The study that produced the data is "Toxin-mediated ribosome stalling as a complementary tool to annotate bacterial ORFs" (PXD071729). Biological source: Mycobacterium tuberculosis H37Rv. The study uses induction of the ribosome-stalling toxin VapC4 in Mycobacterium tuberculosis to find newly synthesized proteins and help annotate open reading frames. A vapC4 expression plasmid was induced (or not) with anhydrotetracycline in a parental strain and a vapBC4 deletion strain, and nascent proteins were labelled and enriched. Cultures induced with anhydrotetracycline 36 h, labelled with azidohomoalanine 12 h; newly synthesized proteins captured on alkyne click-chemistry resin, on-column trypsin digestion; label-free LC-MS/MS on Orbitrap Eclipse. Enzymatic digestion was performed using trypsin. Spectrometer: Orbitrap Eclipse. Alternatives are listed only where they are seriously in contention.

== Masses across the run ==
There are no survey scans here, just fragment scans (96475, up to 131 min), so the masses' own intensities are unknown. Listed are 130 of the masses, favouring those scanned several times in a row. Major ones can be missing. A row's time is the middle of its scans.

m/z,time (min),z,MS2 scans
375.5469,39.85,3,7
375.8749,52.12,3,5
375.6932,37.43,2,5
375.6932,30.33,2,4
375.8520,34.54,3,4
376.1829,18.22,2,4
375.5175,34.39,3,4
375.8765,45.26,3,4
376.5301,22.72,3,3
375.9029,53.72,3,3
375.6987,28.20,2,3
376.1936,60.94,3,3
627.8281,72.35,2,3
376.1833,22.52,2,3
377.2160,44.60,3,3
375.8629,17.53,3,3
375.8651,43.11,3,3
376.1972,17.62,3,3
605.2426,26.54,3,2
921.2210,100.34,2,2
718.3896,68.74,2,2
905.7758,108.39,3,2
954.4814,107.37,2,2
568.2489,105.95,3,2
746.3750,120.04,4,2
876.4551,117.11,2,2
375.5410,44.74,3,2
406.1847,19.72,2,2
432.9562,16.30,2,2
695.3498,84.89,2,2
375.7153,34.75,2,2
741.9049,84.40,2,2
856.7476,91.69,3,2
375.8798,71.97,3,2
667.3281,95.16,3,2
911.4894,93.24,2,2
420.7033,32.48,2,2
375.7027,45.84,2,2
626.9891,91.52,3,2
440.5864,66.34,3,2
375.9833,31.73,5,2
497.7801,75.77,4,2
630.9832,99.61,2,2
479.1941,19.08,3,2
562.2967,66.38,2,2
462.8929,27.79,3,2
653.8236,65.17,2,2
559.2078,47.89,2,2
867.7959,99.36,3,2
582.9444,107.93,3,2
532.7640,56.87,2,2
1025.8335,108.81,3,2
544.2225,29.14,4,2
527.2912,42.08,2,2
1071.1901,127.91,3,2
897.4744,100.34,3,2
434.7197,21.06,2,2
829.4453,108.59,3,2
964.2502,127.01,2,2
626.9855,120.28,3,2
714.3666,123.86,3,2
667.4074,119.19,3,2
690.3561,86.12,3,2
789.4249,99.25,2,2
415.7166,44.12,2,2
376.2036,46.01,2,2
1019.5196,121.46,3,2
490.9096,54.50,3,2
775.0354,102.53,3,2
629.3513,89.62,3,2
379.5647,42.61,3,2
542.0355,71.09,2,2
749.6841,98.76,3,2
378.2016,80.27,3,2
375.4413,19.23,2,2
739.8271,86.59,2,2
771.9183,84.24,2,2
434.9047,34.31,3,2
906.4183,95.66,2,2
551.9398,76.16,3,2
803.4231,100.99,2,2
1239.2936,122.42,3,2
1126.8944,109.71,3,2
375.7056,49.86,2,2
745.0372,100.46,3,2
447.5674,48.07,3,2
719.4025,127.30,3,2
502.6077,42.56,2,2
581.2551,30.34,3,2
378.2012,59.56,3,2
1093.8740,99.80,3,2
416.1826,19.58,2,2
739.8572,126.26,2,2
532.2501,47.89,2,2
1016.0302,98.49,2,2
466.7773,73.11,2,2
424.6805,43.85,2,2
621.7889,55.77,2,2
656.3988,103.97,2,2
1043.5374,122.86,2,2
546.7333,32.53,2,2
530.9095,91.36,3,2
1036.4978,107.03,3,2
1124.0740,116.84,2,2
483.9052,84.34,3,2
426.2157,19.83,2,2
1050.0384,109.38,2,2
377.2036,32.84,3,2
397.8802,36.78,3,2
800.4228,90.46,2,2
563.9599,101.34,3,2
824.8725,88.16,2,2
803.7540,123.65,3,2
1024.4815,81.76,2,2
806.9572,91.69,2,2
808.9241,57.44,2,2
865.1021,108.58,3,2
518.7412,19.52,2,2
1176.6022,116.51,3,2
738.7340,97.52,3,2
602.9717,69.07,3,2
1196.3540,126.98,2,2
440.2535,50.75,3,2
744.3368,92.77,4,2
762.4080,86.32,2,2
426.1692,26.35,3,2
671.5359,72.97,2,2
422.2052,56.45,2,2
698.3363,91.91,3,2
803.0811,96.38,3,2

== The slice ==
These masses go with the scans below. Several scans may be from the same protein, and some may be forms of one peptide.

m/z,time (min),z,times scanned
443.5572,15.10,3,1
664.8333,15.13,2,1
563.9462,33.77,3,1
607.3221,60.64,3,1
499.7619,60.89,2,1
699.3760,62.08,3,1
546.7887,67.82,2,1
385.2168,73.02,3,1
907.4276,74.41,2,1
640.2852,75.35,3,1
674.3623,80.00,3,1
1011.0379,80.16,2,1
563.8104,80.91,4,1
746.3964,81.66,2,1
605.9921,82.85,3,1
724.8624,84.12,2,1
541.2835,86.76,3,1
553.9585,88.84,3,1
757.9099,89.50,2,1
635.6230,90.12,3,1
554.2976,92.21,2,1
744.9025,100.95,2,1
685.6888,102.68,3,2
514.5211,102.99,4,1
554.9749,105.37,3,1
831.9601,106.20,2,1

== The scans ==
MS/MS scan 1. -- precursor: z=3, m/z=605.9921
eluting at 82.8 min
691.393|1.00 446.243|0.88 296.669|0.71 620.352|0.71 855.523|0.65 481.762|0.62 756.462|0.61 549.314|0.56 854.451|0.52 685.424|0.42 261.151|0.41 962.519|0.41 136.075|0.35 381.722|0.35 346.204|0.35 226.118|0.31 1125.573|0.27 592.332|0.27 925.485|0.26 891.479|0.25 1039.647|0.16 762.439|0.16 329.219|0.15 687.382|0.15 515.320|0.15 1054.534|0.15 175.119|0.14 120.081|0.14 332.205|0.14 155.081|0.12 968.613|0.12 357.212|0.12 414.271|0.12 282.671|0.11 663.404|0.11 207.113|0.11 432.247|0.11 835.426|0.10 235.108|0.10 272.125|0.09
Matched peaks: b6 691.393 | b8++ 446.243 | b5++ 296.669 | y6 620.352 | b9++ 481.762 | y5 549.314 | y8 854.451 | b4++ 261.151 | b9 962.519 | imm Y 136.075 | b7++ 381.722 | b6++ 346.204 | b10 1125.573 | b5 592.332 | y9 925.485 | b8 891.479 | b7 762.439 | y10 1054.534 | y1 175.119 | imm F 120.081 | a6 663.404 | internal AY-CO 207.113 | internal AY 235.108 | internal AEA 272.125
Proposed sequence: RLHNAVAEAYAAGFLGR (secure)
Further peaks fit a co-eluting peptide: ATAIVAGITGPLK, charge 2, m/z 606.37; its peaks: b4 357.212 | y4 414.271 | y5 515.320 | y7 685.424 | y8 756.462 | y9 855.523 | y10 968.613 | y11 1039.647

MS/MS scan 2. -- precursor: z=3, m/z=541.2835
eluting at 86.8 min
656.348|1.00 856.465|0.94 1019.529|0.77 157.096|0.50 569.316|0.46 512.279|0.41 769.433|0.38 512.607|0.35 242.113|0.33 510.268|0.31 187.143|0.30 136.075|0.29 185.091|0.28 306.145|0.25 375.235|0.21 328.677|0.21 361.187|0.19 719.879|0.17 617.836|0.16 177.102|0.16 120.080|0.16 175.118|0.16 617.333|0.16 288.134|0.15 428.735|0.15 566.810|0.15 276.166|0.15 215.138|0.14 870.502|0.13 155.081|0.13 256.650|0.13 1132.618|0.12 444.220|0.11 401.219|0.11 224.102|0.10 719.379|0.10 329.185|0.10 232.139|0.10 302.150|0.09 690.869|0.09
Matched peaks: y6 656.348 | y8 856.465 | y9 1019.529 | a2 157.096 | y5 569.316 | y7 769.433 | b3 242.113 | y9++ 510.268 | internal TL-CO 187.143 | imm Y 136.075 | b2 185.091 | internal GFT 306.145 | y3 375.235 | y6++ 328.677 | y13++ isotope 719.879 | y11++ isotope 617.836 | imm F 120.080 | y1 175.118 | y11++ 617.333 | internal GFT-H2O 288.134 | y8++ 428.735 | y10++ 566.810 | y2 276.166 | internal TL 215.138 | internal PG 155.081 | y4++ 256.650 | y10 1132.618 | b3-H2O 224.102 | y13++ 719.379 | internal PGF 302.150 | y12++ 690.869
Proposed sequence: SPGFTLYSLSGHVTR (secure)

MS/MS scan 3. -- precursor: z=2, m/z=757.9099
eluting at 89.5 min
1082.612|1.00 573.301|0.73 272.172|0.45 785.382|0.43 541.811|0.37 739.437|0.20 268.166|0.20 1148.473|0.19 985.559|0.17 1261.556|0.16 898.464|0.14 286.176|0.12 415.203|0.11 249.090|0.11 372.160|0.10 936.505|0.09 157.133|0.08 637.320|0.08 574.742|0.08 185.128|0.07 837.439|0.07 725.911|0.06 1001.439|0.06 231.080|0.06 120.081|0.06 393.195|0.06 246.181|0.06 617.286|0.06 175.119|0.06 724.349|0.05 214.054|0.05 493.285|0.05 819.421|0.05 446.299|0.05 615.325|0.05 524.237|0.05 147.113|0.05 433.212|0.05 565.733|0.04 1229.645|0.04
Matched peaks: y10 1082.612 | y10++ 541.811 | b3-H2O 268.166 | y9 985.559 | b3 286.176 | b4-H2O 415.203 | internal TM(+15.99) 249.090 | a2 157.133 | internal PPDDVI 637.320 | b2 185.128 | prec-CH4SO++ 725.911 | internal TM(+15.99)-H2O 231.080 | y2 246.181 | y9++ 493.285 | y4 446.299 | y11++ 615.325 | internal PPDDV 524.237 | y1 147.113 | b4 433.212 | y11 1229.645
Proposed sequence: ALTM(+15.99)PPDDVISIVK (secure)
Further peaks fit a co-eluting peptide: GFQSIHESDM(+15.99)LLLPDPETAR, charge 3, m/z 758.04; its peaks: y1 175.119 | y5 573.301 | y7 785.382 | y8 898.464 | b9 1001.439 | b10 1148.473 | b11 1261.556

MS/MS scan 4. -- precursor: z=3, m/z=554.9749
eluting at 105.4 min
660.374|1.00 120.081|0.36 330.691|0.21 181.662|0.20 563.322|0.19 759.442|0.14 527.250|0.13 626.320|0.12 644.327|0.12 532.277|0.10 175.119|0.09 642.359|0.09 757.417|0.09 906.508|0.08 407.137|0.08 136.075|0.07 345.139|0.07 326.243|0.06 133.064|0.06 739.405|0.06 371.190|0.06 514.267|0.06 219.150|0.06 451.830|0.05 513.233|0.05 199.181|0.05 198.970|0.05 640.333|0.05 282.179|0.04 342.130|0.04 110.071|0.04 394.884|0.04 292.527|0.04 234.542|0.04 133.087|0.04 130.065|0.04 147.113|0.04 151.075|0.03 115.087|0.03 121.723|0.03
Matched peaks: y6 660.374 | imm F 120.081 | y6++ 330.691 | y5 563.322 | y7 759.442 | b7-H2O 626.320 | b7 644.327 | y6-H2O 642.359 | b8 757.417 | y8 906.508 | b4 345.139 | b8-H2O 739.405 | internal PPTFA 514.267 | b6-H2O 513.233 | y1 147.113
Proposed sequence: TGADVSIIFVPPTFAK (probable)

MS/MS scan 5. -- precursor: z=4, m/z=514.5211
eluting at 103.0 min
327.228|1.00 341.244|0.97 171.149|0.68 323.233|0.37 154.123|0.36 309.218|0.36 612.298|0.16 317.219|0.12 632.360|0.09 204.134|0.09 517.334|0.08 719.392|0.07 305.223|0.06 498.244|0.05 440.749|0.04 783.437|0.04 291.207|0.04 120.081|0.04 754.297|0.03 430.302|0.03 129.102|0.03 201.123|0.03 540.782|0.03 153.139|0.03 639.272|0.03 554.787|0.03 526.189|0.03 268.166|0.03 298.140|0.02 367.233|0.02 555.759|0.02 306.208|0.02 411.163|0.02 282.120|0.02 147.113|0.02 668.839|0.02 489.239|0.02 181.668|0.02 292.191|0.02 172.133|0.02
Matched peaks: b11++ 612.298 | y3 317.219 | y6 632.360 | y2 204.134 | y5 517.334 | y7 719.392 | b9++ 498.244 | b7 754.297 | y4 430.302 | y1-H2O 129.102 | b6 639.272 | b10++ 554.787 | b5 526.189 | b4 411.163 | b3 282.120 | y1 147.113 | b12++ 668.839 | b9-H2O++ 489.239
Proposed sequence: GSHEDIDKLLDISDSILGK (secure)

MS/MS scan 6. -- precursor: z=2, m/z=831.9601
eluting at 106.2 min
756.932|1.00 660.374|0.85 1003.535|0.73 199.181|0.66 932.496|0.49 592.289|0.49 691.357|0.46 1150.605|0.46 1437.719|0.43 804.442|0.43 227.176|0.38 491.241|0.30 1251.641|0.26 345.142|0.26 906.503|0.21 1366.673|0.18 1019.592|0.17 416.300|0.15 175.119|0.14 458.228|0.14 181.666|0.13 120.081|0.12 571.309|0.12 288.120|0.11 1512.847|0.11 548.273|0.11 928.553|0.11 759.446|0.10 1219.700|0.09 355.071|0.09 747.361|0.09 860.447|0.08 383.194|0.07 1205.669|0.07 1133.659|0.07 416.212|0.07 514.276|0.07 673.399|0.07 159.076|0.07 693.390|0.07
Same neutral mass as scan 4, in a different charge state. Shared peaks include that scan's b4, y6, y7 and y8.
Matched peaks: y6 660.374 | b10 1003.535 | b4 345.142 | y8 906.503 | y9 1019.592 | imm F 120.081 | y7 759.446 | y11 1219.700 | b2 159.076
Proposed sequence: TGADVSIIFVPPTFAK (probable)
Further peaks fit a co-eluting peptide: IIADTFAQLVTGQMR, charge 2, m/z 832.45; its peaks: y1 175.119 | b2 227.176 | y4 491.241 | y5 592.289 | y6 691.357 | y7 804.442 | b8 860.447 | y8 932.496 | y10 1150.605 | y12 1366.673 | y13 1437.719

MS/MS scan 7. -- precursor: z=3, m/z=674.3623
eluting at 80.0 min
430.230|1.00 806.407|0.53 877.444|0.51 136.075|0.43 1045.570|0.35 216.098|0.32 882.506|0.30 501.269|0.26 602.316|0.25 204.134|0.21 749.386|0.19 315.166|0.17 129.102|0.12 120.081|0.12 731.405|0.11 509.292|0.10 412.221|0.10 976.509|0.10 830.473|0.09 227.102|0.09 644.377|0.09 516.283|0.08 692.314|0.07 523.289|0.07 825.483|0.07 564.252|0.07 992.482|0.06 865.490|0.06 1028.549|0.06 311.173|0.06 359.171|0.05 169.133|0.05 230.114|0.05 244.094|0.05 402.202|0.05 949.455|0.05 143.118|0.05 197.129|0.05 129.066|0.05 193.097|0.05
Matched peaks: y4 430.230 | y8 806.407 | y9 877.444 | imm Y 136.075 | b10 1045.570 | b2 216.098 | b9 882.506 | y5 501.269 | y6 602.316 | y2 204.134 | y7 749.386 | b3 315.166 | y1-H2O 129.102 | imm F 120.081 | y4-H2O 412.221 | y10 976.509 | internal PE 227.102 | internal PVVGY 516.283 | b10++ 523.289 | b8 825.483 | b10-NH3 1028.549 | internal PV-CO 169.133 | b4 402.202 | internal PV 197.129 | internal AG 129.066
Proposed sequence: TNVSKPVVGYVAGFTAPEGK (secure)

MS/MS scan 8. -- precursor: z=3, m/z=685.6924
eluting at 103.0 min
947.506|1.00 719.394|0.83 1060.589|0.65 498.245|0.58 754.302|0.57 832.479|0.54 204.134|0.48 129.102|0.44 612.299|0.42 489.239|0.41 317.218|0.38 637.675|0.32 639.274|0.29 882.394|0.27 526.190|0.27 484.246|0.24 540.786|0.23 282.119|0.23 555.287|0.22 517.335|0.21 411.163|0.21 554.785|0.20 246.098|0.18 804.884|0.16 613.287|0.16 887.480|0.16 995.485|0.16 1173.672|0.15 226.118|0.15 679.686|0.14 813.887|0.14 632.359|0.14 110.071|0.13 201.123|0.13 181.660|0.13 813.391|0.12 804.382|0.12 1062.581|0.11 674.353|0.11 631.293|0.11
The same neutral mass as scan 5, in a different charge state and at about the same time. The peaks in common include that scan's b9++, b10++, b11++, y2, y3, y5, y6 and y7.
Matched peaks: y9 947.506 | y7 719.394 | y10 1060.589 | b9++ 498.245 | b7 754.302 | y8 832.479 | y2 204.134 | y1-H2O 129.102 | b11++ 612.299 | b9-H2O++ 489.239 | y3 317.218 | y17+++ 637.675 | b6 639.274 | b8 882.394 | b5 526.190 | b3 282.119 | b10++ isotope 555.287 | y5 517.335 | b4 411.163 | b10++ 554.785 | b15-H2O++ isotope 804.884 | y16++ 887.480 | b9 995.485 | y11 1173.672 | prec-H2O+++ 679.686 | b15++ isotope 813.887 | y6 632.359 | imm H 110.071 | internal IS 201.123 | b15++ 813.391 | b15-H2O++ 804.382
Proposed sequence: GSHEDIDKLLDISDSILGK (secure)

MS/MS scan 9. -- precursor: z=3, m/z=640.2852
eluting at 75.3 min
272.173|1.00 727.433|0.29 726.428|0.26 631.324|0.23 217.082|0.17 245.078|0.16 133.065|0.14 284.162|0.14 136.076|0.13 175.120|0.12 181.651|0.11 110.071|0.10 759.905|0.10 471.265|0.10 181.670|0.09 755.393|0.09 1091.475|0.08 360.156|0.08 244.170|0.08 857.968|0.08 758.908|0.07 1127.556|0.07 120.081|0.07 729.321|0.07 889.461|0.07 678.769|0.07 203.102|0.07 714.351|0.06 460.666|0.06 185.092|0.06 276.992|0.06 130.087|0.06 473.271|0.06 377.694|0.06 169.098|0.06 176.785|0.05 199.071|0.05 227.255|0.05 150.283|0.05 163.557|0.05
Matched peaks: y2 272.173 | y5 631.324 | a2 217.082 | b2 245.078 | imm Y 136.076 | y1 175.120 | imm H 110.071 | y10 1091.475 | internal PFD 360.156 | imm F 120.081 | b6 729.321
Proposed sequence: DEYLAHVEGGGC(+57.02)PFDPR (probable)

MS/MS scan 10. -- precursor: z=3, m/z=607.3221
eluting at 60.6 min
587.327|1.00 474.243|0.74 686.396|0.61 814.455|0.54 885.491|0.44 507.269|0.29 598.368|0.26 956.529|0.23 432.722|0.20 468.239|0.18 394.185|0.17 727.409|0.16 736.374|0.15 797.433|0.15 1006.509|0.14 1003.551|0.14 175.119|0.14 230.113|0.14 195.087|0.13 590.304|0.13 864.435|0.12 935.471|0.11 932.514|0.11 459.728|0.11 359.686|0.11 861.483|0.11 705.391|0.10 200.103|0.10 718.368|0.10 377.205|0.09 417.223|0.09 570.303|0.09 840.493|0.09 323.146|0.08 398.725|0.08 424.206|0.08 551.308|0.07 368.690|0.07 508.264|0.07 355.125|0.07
Matched peaks: no ion series assigned
Proposed sequence: not identified

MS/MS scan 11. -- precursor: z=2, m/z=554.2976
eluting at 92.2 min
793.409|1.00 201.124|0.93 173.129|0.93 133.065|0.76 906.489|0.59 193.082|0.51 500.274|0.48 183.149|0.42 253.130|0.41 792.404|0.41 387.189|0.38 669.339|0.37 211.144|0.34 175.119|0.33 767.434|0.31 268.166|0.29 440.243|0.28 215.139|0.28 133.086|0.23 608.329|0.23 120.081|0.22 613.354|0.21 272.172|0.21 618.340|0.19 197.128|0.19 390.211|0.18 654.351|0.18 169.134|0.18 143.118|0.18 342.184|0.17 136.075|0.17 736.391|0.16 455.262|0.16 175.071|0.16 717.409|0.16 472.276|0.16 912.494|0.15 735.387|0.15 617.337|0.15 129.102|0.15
Matched peaks: a2 201.124 | y2 253.130 | y6 669.339 | y8++ 440.243
Proposed sequence: DIPLMLATPH (uncertain)

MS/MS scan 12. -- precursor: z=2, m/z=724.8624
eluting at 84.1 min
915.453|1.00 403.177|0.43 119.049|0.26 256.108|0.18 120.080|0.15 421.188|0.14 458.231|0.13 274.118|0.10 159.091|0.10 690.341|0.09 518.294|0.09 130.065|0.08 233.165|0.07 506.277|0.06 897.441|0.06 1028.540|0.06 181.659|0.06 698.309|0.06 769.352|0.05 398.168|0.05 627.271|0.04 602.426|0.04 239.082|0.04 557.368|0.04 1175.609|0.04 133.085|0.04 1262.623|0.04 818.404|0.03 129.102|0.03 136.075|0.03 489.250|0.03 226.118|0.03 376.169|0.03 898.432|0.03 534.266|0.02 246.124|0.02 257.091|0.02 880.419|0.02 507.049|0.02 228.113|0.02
Matched peaks: y10 915.453 | b3-H2O 403.177 | b2-H2O 256.108 | imm F 120.080 | b3 421.188 | y10++ 458.231 | b2 274.118 | imm W 159.091 | y8 690.341 | y6 518.294 | a4 506.277 | y10-H2O 897.441 | y11 1028.540 | internal PQGD 398.168 | y12 1175.609 | y9 818.404 | y1-H2O 129.102 | internal PQ 226.118 | y10-NH3 898.432 | b4 534.266 | a2 246.124
Proposed sequence: WSFIPQGDTGAAAK (secure)

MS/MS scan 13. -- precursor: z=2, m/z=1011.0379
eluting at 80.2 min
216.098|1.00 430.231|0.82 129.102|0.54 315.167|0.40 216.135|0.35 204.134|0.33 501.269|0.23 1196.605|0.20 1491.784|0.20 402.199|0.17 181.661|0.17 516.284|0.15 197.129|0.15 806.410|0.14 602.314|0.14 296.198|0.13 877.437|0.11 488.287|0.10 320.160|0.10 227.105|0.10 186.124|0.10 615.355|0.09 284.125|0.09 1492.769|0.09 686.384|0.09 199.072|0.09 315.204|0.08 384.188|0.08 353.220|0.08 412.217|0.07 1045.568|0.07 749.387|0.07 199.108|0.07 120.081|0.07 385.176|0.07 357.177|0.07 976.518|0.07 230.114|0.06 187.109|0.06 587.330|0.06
Same neutral mass as scan 7, at another charge and at about the same time. The peaks in common include that scan's y2, y4, y5, y6, y7, y8, y9 and y10.
Matched peaks: b2 216.098 | y4 430.231 | y1-H2O 129.102 | b3 315.167 | internal SK 216.135 | y2 204.134 | y5 501.269 | y12 1196.605 | y15 1491.784 | b4 402.199 | internal PVVGY 516.284 | internal PV 197.129 | y8 806.410 | y6 602.314 | internal PVV 296.198 | y9 877.437 | internal VGY 320.160 | internal PE 227.105 | y2-H2O 186.124 | internal PVVGYV 615.355 | internal PEG 284.125 | b2-NH3 199.072 | internal VSK 315.204 | b4-H2O 384.188 | internal PVVG 353.220 | y4-H2O 412.217 | b10 1045.568 | y7 749.387 | internal PE-CO 199.108 | imm F 120.081 | b4-NH3 385.176 | y10 976.518 | y2-NH3 187.109
Proposed sequence: TNVSKPVVGYVAGFTAPEGK (secure)

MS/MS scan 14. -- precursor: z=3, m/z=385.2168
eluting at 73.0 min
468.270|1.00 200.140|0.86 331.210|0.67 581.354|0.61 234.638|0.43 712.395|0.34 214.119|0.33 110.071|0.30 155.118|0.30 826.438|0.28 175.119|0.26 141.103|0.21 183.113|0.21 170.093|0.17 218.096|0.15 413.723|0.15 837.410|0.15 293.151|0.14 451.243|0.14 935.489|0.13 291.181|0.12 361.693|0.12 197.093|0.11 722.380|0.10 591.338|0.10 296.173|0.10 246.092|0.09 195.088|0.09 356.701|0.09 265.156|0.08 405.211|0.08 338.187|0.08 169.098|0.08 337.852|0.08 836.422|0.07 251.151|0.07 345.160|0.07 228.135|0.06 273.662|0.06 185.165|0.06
Matched peaks: y4 468.270 | a2 200.140 | y3 331.210 | y5 581.354 | y4++ 234.638 | y6 712.395 | internal VN 214.119 | imm H 110.071 | y7 826.438 | y1 175.119 | internal NM-CO 218.096 | y7++ 413.723 | y4-NH3 451.243 | y5++ 291.181 | internal NM 246.092 | internal HG 195.088 | y6++ 356.701 | y7-NH3++ 405.211 | internal LH 251.151 | internal VNM 345.160 | b2 228.135
Proposed sequence: NIVNMLHGVR picked at isotope +1 (probable)

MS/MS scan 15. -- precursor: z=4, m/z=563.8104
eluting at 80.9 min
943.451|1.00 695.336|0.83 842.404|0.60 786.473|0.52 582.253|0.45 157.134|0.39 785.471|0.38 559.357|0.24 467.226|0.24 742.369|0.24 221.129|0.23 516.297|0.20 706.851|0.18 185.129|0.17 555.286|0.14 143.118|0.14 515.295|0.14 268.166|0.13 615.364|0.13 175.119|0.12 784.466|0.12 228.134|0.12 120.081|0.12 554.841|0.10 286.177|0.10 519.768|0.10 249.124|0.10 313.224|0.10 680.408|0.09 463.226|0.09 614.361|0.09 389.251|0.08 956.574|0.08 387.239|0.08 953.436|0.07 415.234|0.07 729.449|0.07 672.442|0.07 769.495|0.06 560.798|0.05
Matched peaks: y5 559.357 | b14++ 742.369 | b13++ 706.851 | y1 175.119 | y3 389.251 | y6 672.442 | y7 769.495 | b11++ 560.798
Proposed sequence: SLSGHVTRPGQYEAPLGITLR (probable)

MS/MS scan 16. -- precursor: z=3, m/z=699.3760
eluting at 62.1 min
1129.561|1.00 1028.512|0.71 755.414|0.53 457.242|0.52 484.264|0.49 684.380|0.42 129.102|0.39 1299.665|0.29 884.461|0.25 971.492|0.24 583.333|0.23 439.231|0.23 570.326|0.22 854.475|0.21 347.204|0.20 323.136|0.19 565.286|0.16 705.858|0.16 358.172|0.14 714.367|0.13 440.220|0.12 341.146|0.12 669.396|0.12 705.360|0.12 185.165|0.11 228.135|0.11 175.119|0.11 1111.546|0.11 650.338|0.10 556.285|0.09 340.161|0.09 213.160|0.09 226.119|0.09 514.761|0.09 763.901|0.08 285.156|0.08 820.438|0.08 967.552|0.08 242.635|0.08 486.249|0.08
Matched peaks: y11 1129.561 | y10 1028.512 | y7 755.414 | b4 457.242 | y4 484.264 | y6 684.380 | y13 1299.665 | y8 884.461 | y9 971.492 | y5 583.333 | b4-H2O 439.231 | b5 570.326 | b8 854.475 | y3 347.204 | y11++ 565.286 | y14-NH3++ 705.858 | b3 358.172 | y14++ 714.367 | b3-NH3 341.146 | b6 669.396 | y14-H2O++ 705.360 | internal VI-CO 185.165 | internal VQ 228.135 | y1 175.119 | y11-H2O 1111.546 | y13++ 650.338 | y11-H2O++ 556.285 | b3-H2O 340.161 | internal VI 213.160 | y10++ 514.761 | y15++ 763.901 | internal VQG 285.156 | y16++ 820.438 | b9 967.552 | y4++ 242.635 | y9++ 486.249
Proposed sequence: DNKVIVQGITGSEATVHTAR (secure)

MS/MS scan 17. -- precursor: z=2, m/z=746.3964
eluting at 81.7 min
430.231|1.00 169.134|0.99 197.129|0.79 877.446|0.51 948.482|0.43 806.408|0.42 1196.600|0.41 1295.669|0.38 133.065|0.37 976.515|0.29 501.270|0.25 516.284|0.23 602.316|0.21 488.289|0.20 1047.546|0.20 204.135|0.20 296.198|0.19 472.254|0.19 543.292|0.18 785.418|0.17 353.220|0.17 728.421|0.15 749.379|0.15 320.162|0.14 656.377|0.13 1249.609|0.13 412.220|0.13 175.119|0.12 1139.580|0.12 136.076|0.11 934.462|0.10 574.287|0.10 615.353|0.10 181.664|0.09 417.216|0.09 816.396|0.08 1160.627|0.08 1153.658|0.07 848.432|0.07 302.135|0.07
Relative to scan 13, the neutral mass is about 529.28 Da lighter. Recurring here: that scan's y4, y5, y6, y7, y8, y9, y10 and y12. Moved by the same mass: that scan's b10 to 516.284 (b5 here).
Matched peaks: y4 430.231 | a2 169.134 | b2 197.129 | y9 877.446 | y8 806.408 | y12 1196.600 | y13 1295.669 | y10 976.515 | y5 501.270 | b5 516.284 | y6 602.316 | a5 488.289 | y2 204.135 | b3 296.198 | b4 353.220 | y7 749.379 | internal VGY 320.162 | y4-H2O 412.220 | y11 1139.580 | imm Y 136.076 | b6 615.353 | internal FTAP 417.216
Proposed sequence: PVVGYVAGFTAPEGK (secure)

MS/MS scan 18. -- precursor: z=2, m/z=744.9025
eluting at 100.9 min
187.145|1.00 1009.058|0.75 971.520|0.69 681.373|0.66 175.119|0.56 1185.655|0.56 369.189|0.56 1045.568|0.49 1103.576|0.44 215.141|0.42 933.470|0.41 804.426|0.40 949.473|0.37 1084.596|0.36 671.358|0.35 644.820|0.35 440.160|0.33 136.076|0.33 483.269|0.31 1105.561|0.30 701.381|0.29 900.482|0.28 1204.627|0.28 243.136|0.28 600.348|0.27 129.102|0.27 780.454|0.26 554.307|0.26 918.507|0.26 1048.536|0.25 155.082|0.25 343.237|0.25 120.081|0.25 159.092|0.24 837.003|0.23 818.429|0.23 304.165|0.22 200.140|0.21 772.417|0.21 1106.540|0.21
Matched peaks: y1 175.119 | b4-H2O 483.269
Proposed sequence: (+42.01)-MAKKSAVNASANVR (uncertain); or ARM(+15.99)RVTDVIAGQR (outside chance)
Different peptides fit this precursor.

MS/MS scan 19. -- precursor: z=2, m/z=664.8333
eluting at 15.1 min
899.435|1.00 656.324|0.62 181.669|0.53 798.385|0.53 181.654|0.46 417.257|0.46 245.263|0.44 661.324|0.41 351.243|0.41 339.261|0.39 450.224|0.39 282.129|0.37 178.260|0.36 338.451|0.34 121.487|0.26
Matched peaks: y8 899.435 | prec-NH3++ 656.324 | y7 798.385 | y4 417.257 | y6 661.324 | y8++ 450.224
Proposed sequence: AGTTVTHEDKGGR (probable)

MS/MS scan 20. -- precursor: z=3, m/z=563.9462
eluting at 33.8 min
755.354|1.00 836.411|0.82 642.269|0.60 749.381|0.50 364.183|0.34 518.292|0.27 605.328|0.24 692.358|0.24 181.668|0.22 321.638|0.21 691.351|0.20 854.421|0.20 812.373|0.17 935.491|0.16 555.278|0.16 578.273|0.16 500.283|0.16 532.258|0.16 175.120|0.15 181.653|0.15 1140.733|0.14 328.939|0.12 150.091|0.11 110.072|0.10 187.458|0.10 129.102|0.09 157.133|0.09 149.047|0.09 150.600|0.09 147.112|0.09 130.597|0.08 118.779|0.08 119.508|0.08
Matched peaks: b8 755.354 | y10 836.411 | b7 642.269 | y9 749.381 | y6 518.292 | y7 605.328 | y8 692.358 | b7++ 321.638 | b8-CH4SO 691.351 | b9 854.421 | y11 935.491 | b7-CH4SO 578.273 | y6-H2O 500.283 | imm H 110.072 | y1-H2O 129.102 | y1 147.112
Proposed sequence: TM(+15.99)GHAGAIVSGSSGTAAAK (probable)

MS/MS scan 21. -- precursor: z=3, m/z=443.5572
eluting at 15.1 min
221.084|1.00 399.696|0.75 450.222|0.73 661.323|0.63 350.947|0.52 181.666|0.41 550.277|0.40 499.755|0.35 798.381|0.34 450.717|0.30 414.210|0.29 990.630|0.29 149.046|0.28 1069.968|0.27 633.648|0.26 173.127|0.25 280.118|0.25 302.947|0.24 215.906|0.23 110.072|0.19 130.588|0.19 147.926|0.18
Same neutral mass as scan 19, at another charge and at about the same time. Shared peaks include that scan's y6, y7 and y8++.
Matched peaks: y7++ 399.696 | y8++ 450.222 | y6 661.323 | y10++ 550.277 | y9++ 499.755 | y7 798.381 | imm H 110.072
Proposed sequence: AGTTVTHEDKGGR (probable)

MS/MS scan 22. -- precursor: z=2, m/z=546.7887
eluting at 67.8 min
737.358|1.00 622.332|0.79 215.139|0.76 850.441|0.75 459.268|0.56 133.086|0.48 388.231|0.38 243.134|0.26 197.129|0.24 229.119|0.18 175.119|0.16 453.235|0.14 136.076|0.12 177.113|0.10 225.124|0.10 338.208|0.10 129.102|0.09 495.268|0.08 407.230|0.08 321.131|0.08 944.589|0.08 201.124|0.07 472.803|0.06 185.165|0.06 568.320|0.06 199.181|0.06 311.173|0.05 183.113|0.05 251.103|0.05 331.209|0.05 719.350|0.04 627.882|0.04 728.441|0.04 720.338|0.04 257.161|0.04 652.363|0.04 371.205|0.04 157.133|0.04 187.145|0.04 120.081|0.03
Matched peaks: y7 737.358 | y6 622.332 | a2 215.139 | y8 850.441 | y5 459.268 | y4 388.231 | b2 243.134 | internal LD 229.119 | y1 175.119 | b4-H2O 453.235 | imm Y 136.076 | b2-H2O 225.124 | b3-H2O 338.208 | internal LD-CO 201.124 | y3 331.209 | y7-H2O 719.350 | y7-NH3 720.338 | y2-NH3 257.161 | y4-NH3 371.205
Proposed sequence: ELLDYAGGVR (secure)

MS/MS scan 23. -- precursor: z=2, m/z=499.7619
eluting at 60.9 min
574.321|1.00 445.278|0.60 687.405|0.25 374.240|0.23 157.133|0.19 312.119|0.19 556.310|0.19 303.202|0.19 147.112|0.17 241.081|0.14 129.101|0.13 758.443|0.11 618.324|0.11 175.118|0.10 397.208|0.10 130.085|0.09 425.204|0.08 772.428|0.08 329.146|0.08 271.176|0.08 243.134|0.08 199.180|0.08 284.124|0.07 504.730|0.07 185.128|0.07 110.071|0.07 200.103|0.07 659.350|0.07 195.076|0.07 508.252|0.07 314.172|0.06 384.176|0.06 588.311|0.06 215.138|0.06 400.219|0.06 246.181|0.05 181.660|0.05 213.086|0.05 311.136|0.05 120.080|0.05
Matched peaks: y6 574.321 | y5 445.278 | y7 687.405 | y4 374.240 | internal AL-CO 157.133 | b3 312.119 | y6-H2O 556.310 | y3 303.202 | y1 147.112 | b2 241.081 | y1-H2O 129.101 | y8 758.443 | a4 397.208 | y1-NH3 130.085 | b4 425.204 | internal EAAG 329.146 | internal LE 243.134 | a3 284.124 | internal AL 185.128 | internal AAG 200.103 | internal EAL 314.172 | internal LE-CO 215.138 | y2 246.181 | a2 213.086
Proposed sequence: (-17.03)-QEALEAAGVK (secure)

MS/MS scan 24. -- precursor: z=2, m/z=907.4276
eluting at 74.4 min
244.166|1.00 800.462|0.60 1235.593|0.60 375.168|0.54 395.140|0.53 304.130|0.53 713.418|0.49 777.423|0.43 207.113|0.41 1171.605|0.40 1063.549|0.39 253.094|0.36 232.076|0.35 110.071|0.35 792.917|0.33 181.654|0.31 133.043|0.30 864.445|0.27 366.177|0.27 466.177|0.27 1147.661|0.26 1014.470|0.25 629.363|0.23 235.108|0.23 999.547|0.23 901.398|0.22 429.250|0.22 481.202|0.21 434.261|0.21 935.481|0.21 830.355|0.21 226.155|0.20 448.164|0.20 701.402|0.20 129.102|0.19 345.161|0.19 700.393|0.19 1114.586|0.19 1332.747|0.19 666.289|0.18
Matched peaks: y13 1235.593 | b3 395.140 | y7-CH4SO 713.418 | y7 777.423 | a2 207.113 | y13-CH4SO 1171.605 | y11 1063.549 | imm C(cam) 133.043 | y8 864.445 | b4 466.177 | b2 235.108 | y11-CH4SO 999.547 | y4 434.261 | y9 935.481 | b4-H2O 448.164 | y1-H2O 129.102 | internal C(+57.02)AL 345.161
Proposed sequence: SFC(+57.02)ALGDGAASPVM(+15.99)SSIK (secure)
Further peaks fit a co-eluting peptide: VEHDGQYAIVASLGGAPK, charge 2, m/z 906.47; its peaks: y2 244.166 | b3 366.177 | y5 429.250 | b4 481.202 | y7 629.363 | b6 666.289

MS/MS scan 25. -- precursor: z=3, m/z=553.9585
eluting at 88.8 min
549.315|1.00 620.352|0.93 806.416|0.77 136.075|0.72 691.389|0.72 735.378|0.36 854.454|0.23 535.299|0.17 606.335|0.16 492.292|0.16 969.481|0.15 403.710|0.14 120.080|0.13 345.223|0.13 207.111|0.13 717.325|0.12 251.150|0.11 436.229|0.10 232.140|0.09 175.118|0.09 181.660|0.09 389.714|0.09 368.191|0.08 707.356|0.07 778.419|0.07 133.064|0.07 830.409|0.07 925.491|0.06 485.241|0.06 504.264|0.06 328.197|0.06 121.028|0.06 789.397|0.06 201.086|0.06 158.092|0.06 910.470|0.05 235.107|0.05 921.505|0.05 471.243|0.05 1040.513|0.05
Against scan 1, this peptide measures about 156.10 Da lighter. Shared peaks include scan 1's y1, y5, y6, y8 and y9. Moved by the same mass, divided by the ion's charge: scan 1's b5 to 436.229 (b4 here), b6 to 535.299 (b5 here), b7 to 606.335 (b6 here), b8 to 735.378 (b7 here), b8++ to 368.191 (b7++ here).
Matched peaks: y5 549.315 | y6 620.352 | b8 806.416 | imm Y 136.075 | y7 691.389 | b7 735.378 | y8 854.454 | b5 535.299 | b6 606.335 | y4 492.292 | b9 969.481 | b8++ 403.710 | imm F 120.080 | y3 345.223 | internal AY-CO 207.111 | b2 251.150 | b4 436.229 | y2 232.140 | y1 175.118 | b7++ 368.191 | a8 778.419 | y9 925.491 | b9++ 485.241 | y3-NH3 328.197 | b8-NH3 789.397 | internal AE 201.086 | y1-NH3 158.092 | internal AY 235.107 | b10 1040.513
Proposed sequence: LHNAVAEAYAAGFLGR (secure)

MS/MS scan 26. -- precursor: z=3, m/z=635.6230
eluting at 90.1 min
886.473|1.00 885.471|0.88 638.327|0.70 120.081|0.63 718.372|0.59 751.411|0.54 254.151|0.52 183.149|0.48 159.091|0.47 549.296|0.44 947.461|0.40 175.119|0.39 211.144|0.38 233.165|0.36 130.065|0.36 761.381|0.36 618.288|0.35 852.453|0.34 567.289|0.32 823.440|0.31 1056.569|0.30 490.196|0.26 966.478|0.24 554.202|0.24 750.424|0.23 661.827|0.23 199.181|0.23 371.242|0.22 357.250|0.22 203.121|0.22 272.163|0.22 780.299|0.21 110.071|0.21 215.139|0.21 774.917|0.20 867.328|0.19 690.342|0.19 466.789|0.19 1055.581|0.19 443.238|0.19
Matched peaks: y5 638.327 | y6 751.411 | imm W 159.091 | y1 175.119 | y7 852.453 | y4 567.289 | b4 554.202 | b6 780.299 | imm H 110.071 | b7 867.328
Proposed sequence: HWDDPESWTLATYQR (secure)

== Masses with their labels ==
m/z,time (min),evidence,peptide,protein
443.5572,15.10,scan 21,AGTTVTHEDKGGR,sucD
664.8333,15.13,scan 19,AGTTVTHEDKGGR,sucD
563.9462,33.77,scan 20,TM(+15.99)GHAGAIVSGSSGTAAAK,sucD
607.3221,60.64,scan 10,unassigned,-
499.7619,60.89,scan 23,(-17.03)-QEALEAAGVK,sucD
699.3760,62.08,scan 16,DNKVIVQGITGSEATVHTAR,sucD
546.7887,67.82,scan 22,ELLDYAGGVR,nuoF
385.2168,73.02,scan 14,NIVNMLHGVR picked at isotope +1,esxJ (or a close relative)
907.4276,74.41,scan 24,SFC(+57.02)ALGDGAASPVM(+15.99)SSIK,nuoF
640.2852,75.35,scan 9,DEYLAHVEGGGC(+57.02)PFDPR,nuoF
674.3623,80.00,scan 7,TNVSKPVVGYVAGFTAPEGK,sucD
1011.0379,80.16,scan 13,TNVSKPVVGYVAGFTAPEGK,sucD
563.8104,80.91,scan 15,SLSGHVTRPGQYEAPLGITLR,nuoF
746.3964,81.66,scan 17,PVVGYVAGFTAPEGK,sucD
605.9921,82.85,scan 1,RLHNAVAEAYAAGFLGR,nuoF
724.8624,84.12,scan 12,WSFIPQGDTGAAAK,nuoF
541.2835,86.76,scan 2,SPGFTLYSLSGHVTR,nuoF
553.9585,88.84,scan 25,LHNAVAEAYAAGFLGR,nuoF
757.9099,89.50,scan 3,ALTM(+15.99)PPDDVISIVK,nuoF
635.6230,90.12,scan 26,HWDDPESWTLATYQR,nuoF
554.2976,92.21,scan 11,DIPLMLATPH (uncertain),"nuoF, if the peptide is right"
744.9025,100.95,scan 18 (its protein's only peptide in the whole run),(+42.01)-MAKKSAVNASANVR (only a guess),"Uncharacterized protein (A0A916LAL7), if the peptide is right (rests on one peptide)"
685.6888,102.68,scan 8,GSHEDIDKLLDISDSILGK,nuoF
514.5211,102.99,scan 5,GSHEDIDKLLDISDSILGK,nuoF
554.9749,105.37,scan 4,TGADVSIIFVPPTFAK,sucD
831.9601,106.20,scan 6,TGADVSIIFVPPTFAK,sucD

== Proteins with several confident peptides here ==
- Scans 1, 2, 3, 5, 8, 9, 12, 15, 22, 24, 25 and 26: 11 peptides of NADH-quinone oxidoreductase subunit F (nuoF, P9WIV7). These scans cover residues 15-29, 42-55, 73-86, 145-161, 247-284, 378-414 and 418-434 of its 445 residues. Scan 11 may belong here too.
- Scans 4, 6, 7, 13, 16, 17, 19, 20, 21 and 23: 7 peptides of Succinate--CoA ligase [ADP-forming] subunit alpha (sucD, P9WGC7). These scans cover residues 11-30, 47-59, 76-91 and 236-284 of its 303 residues.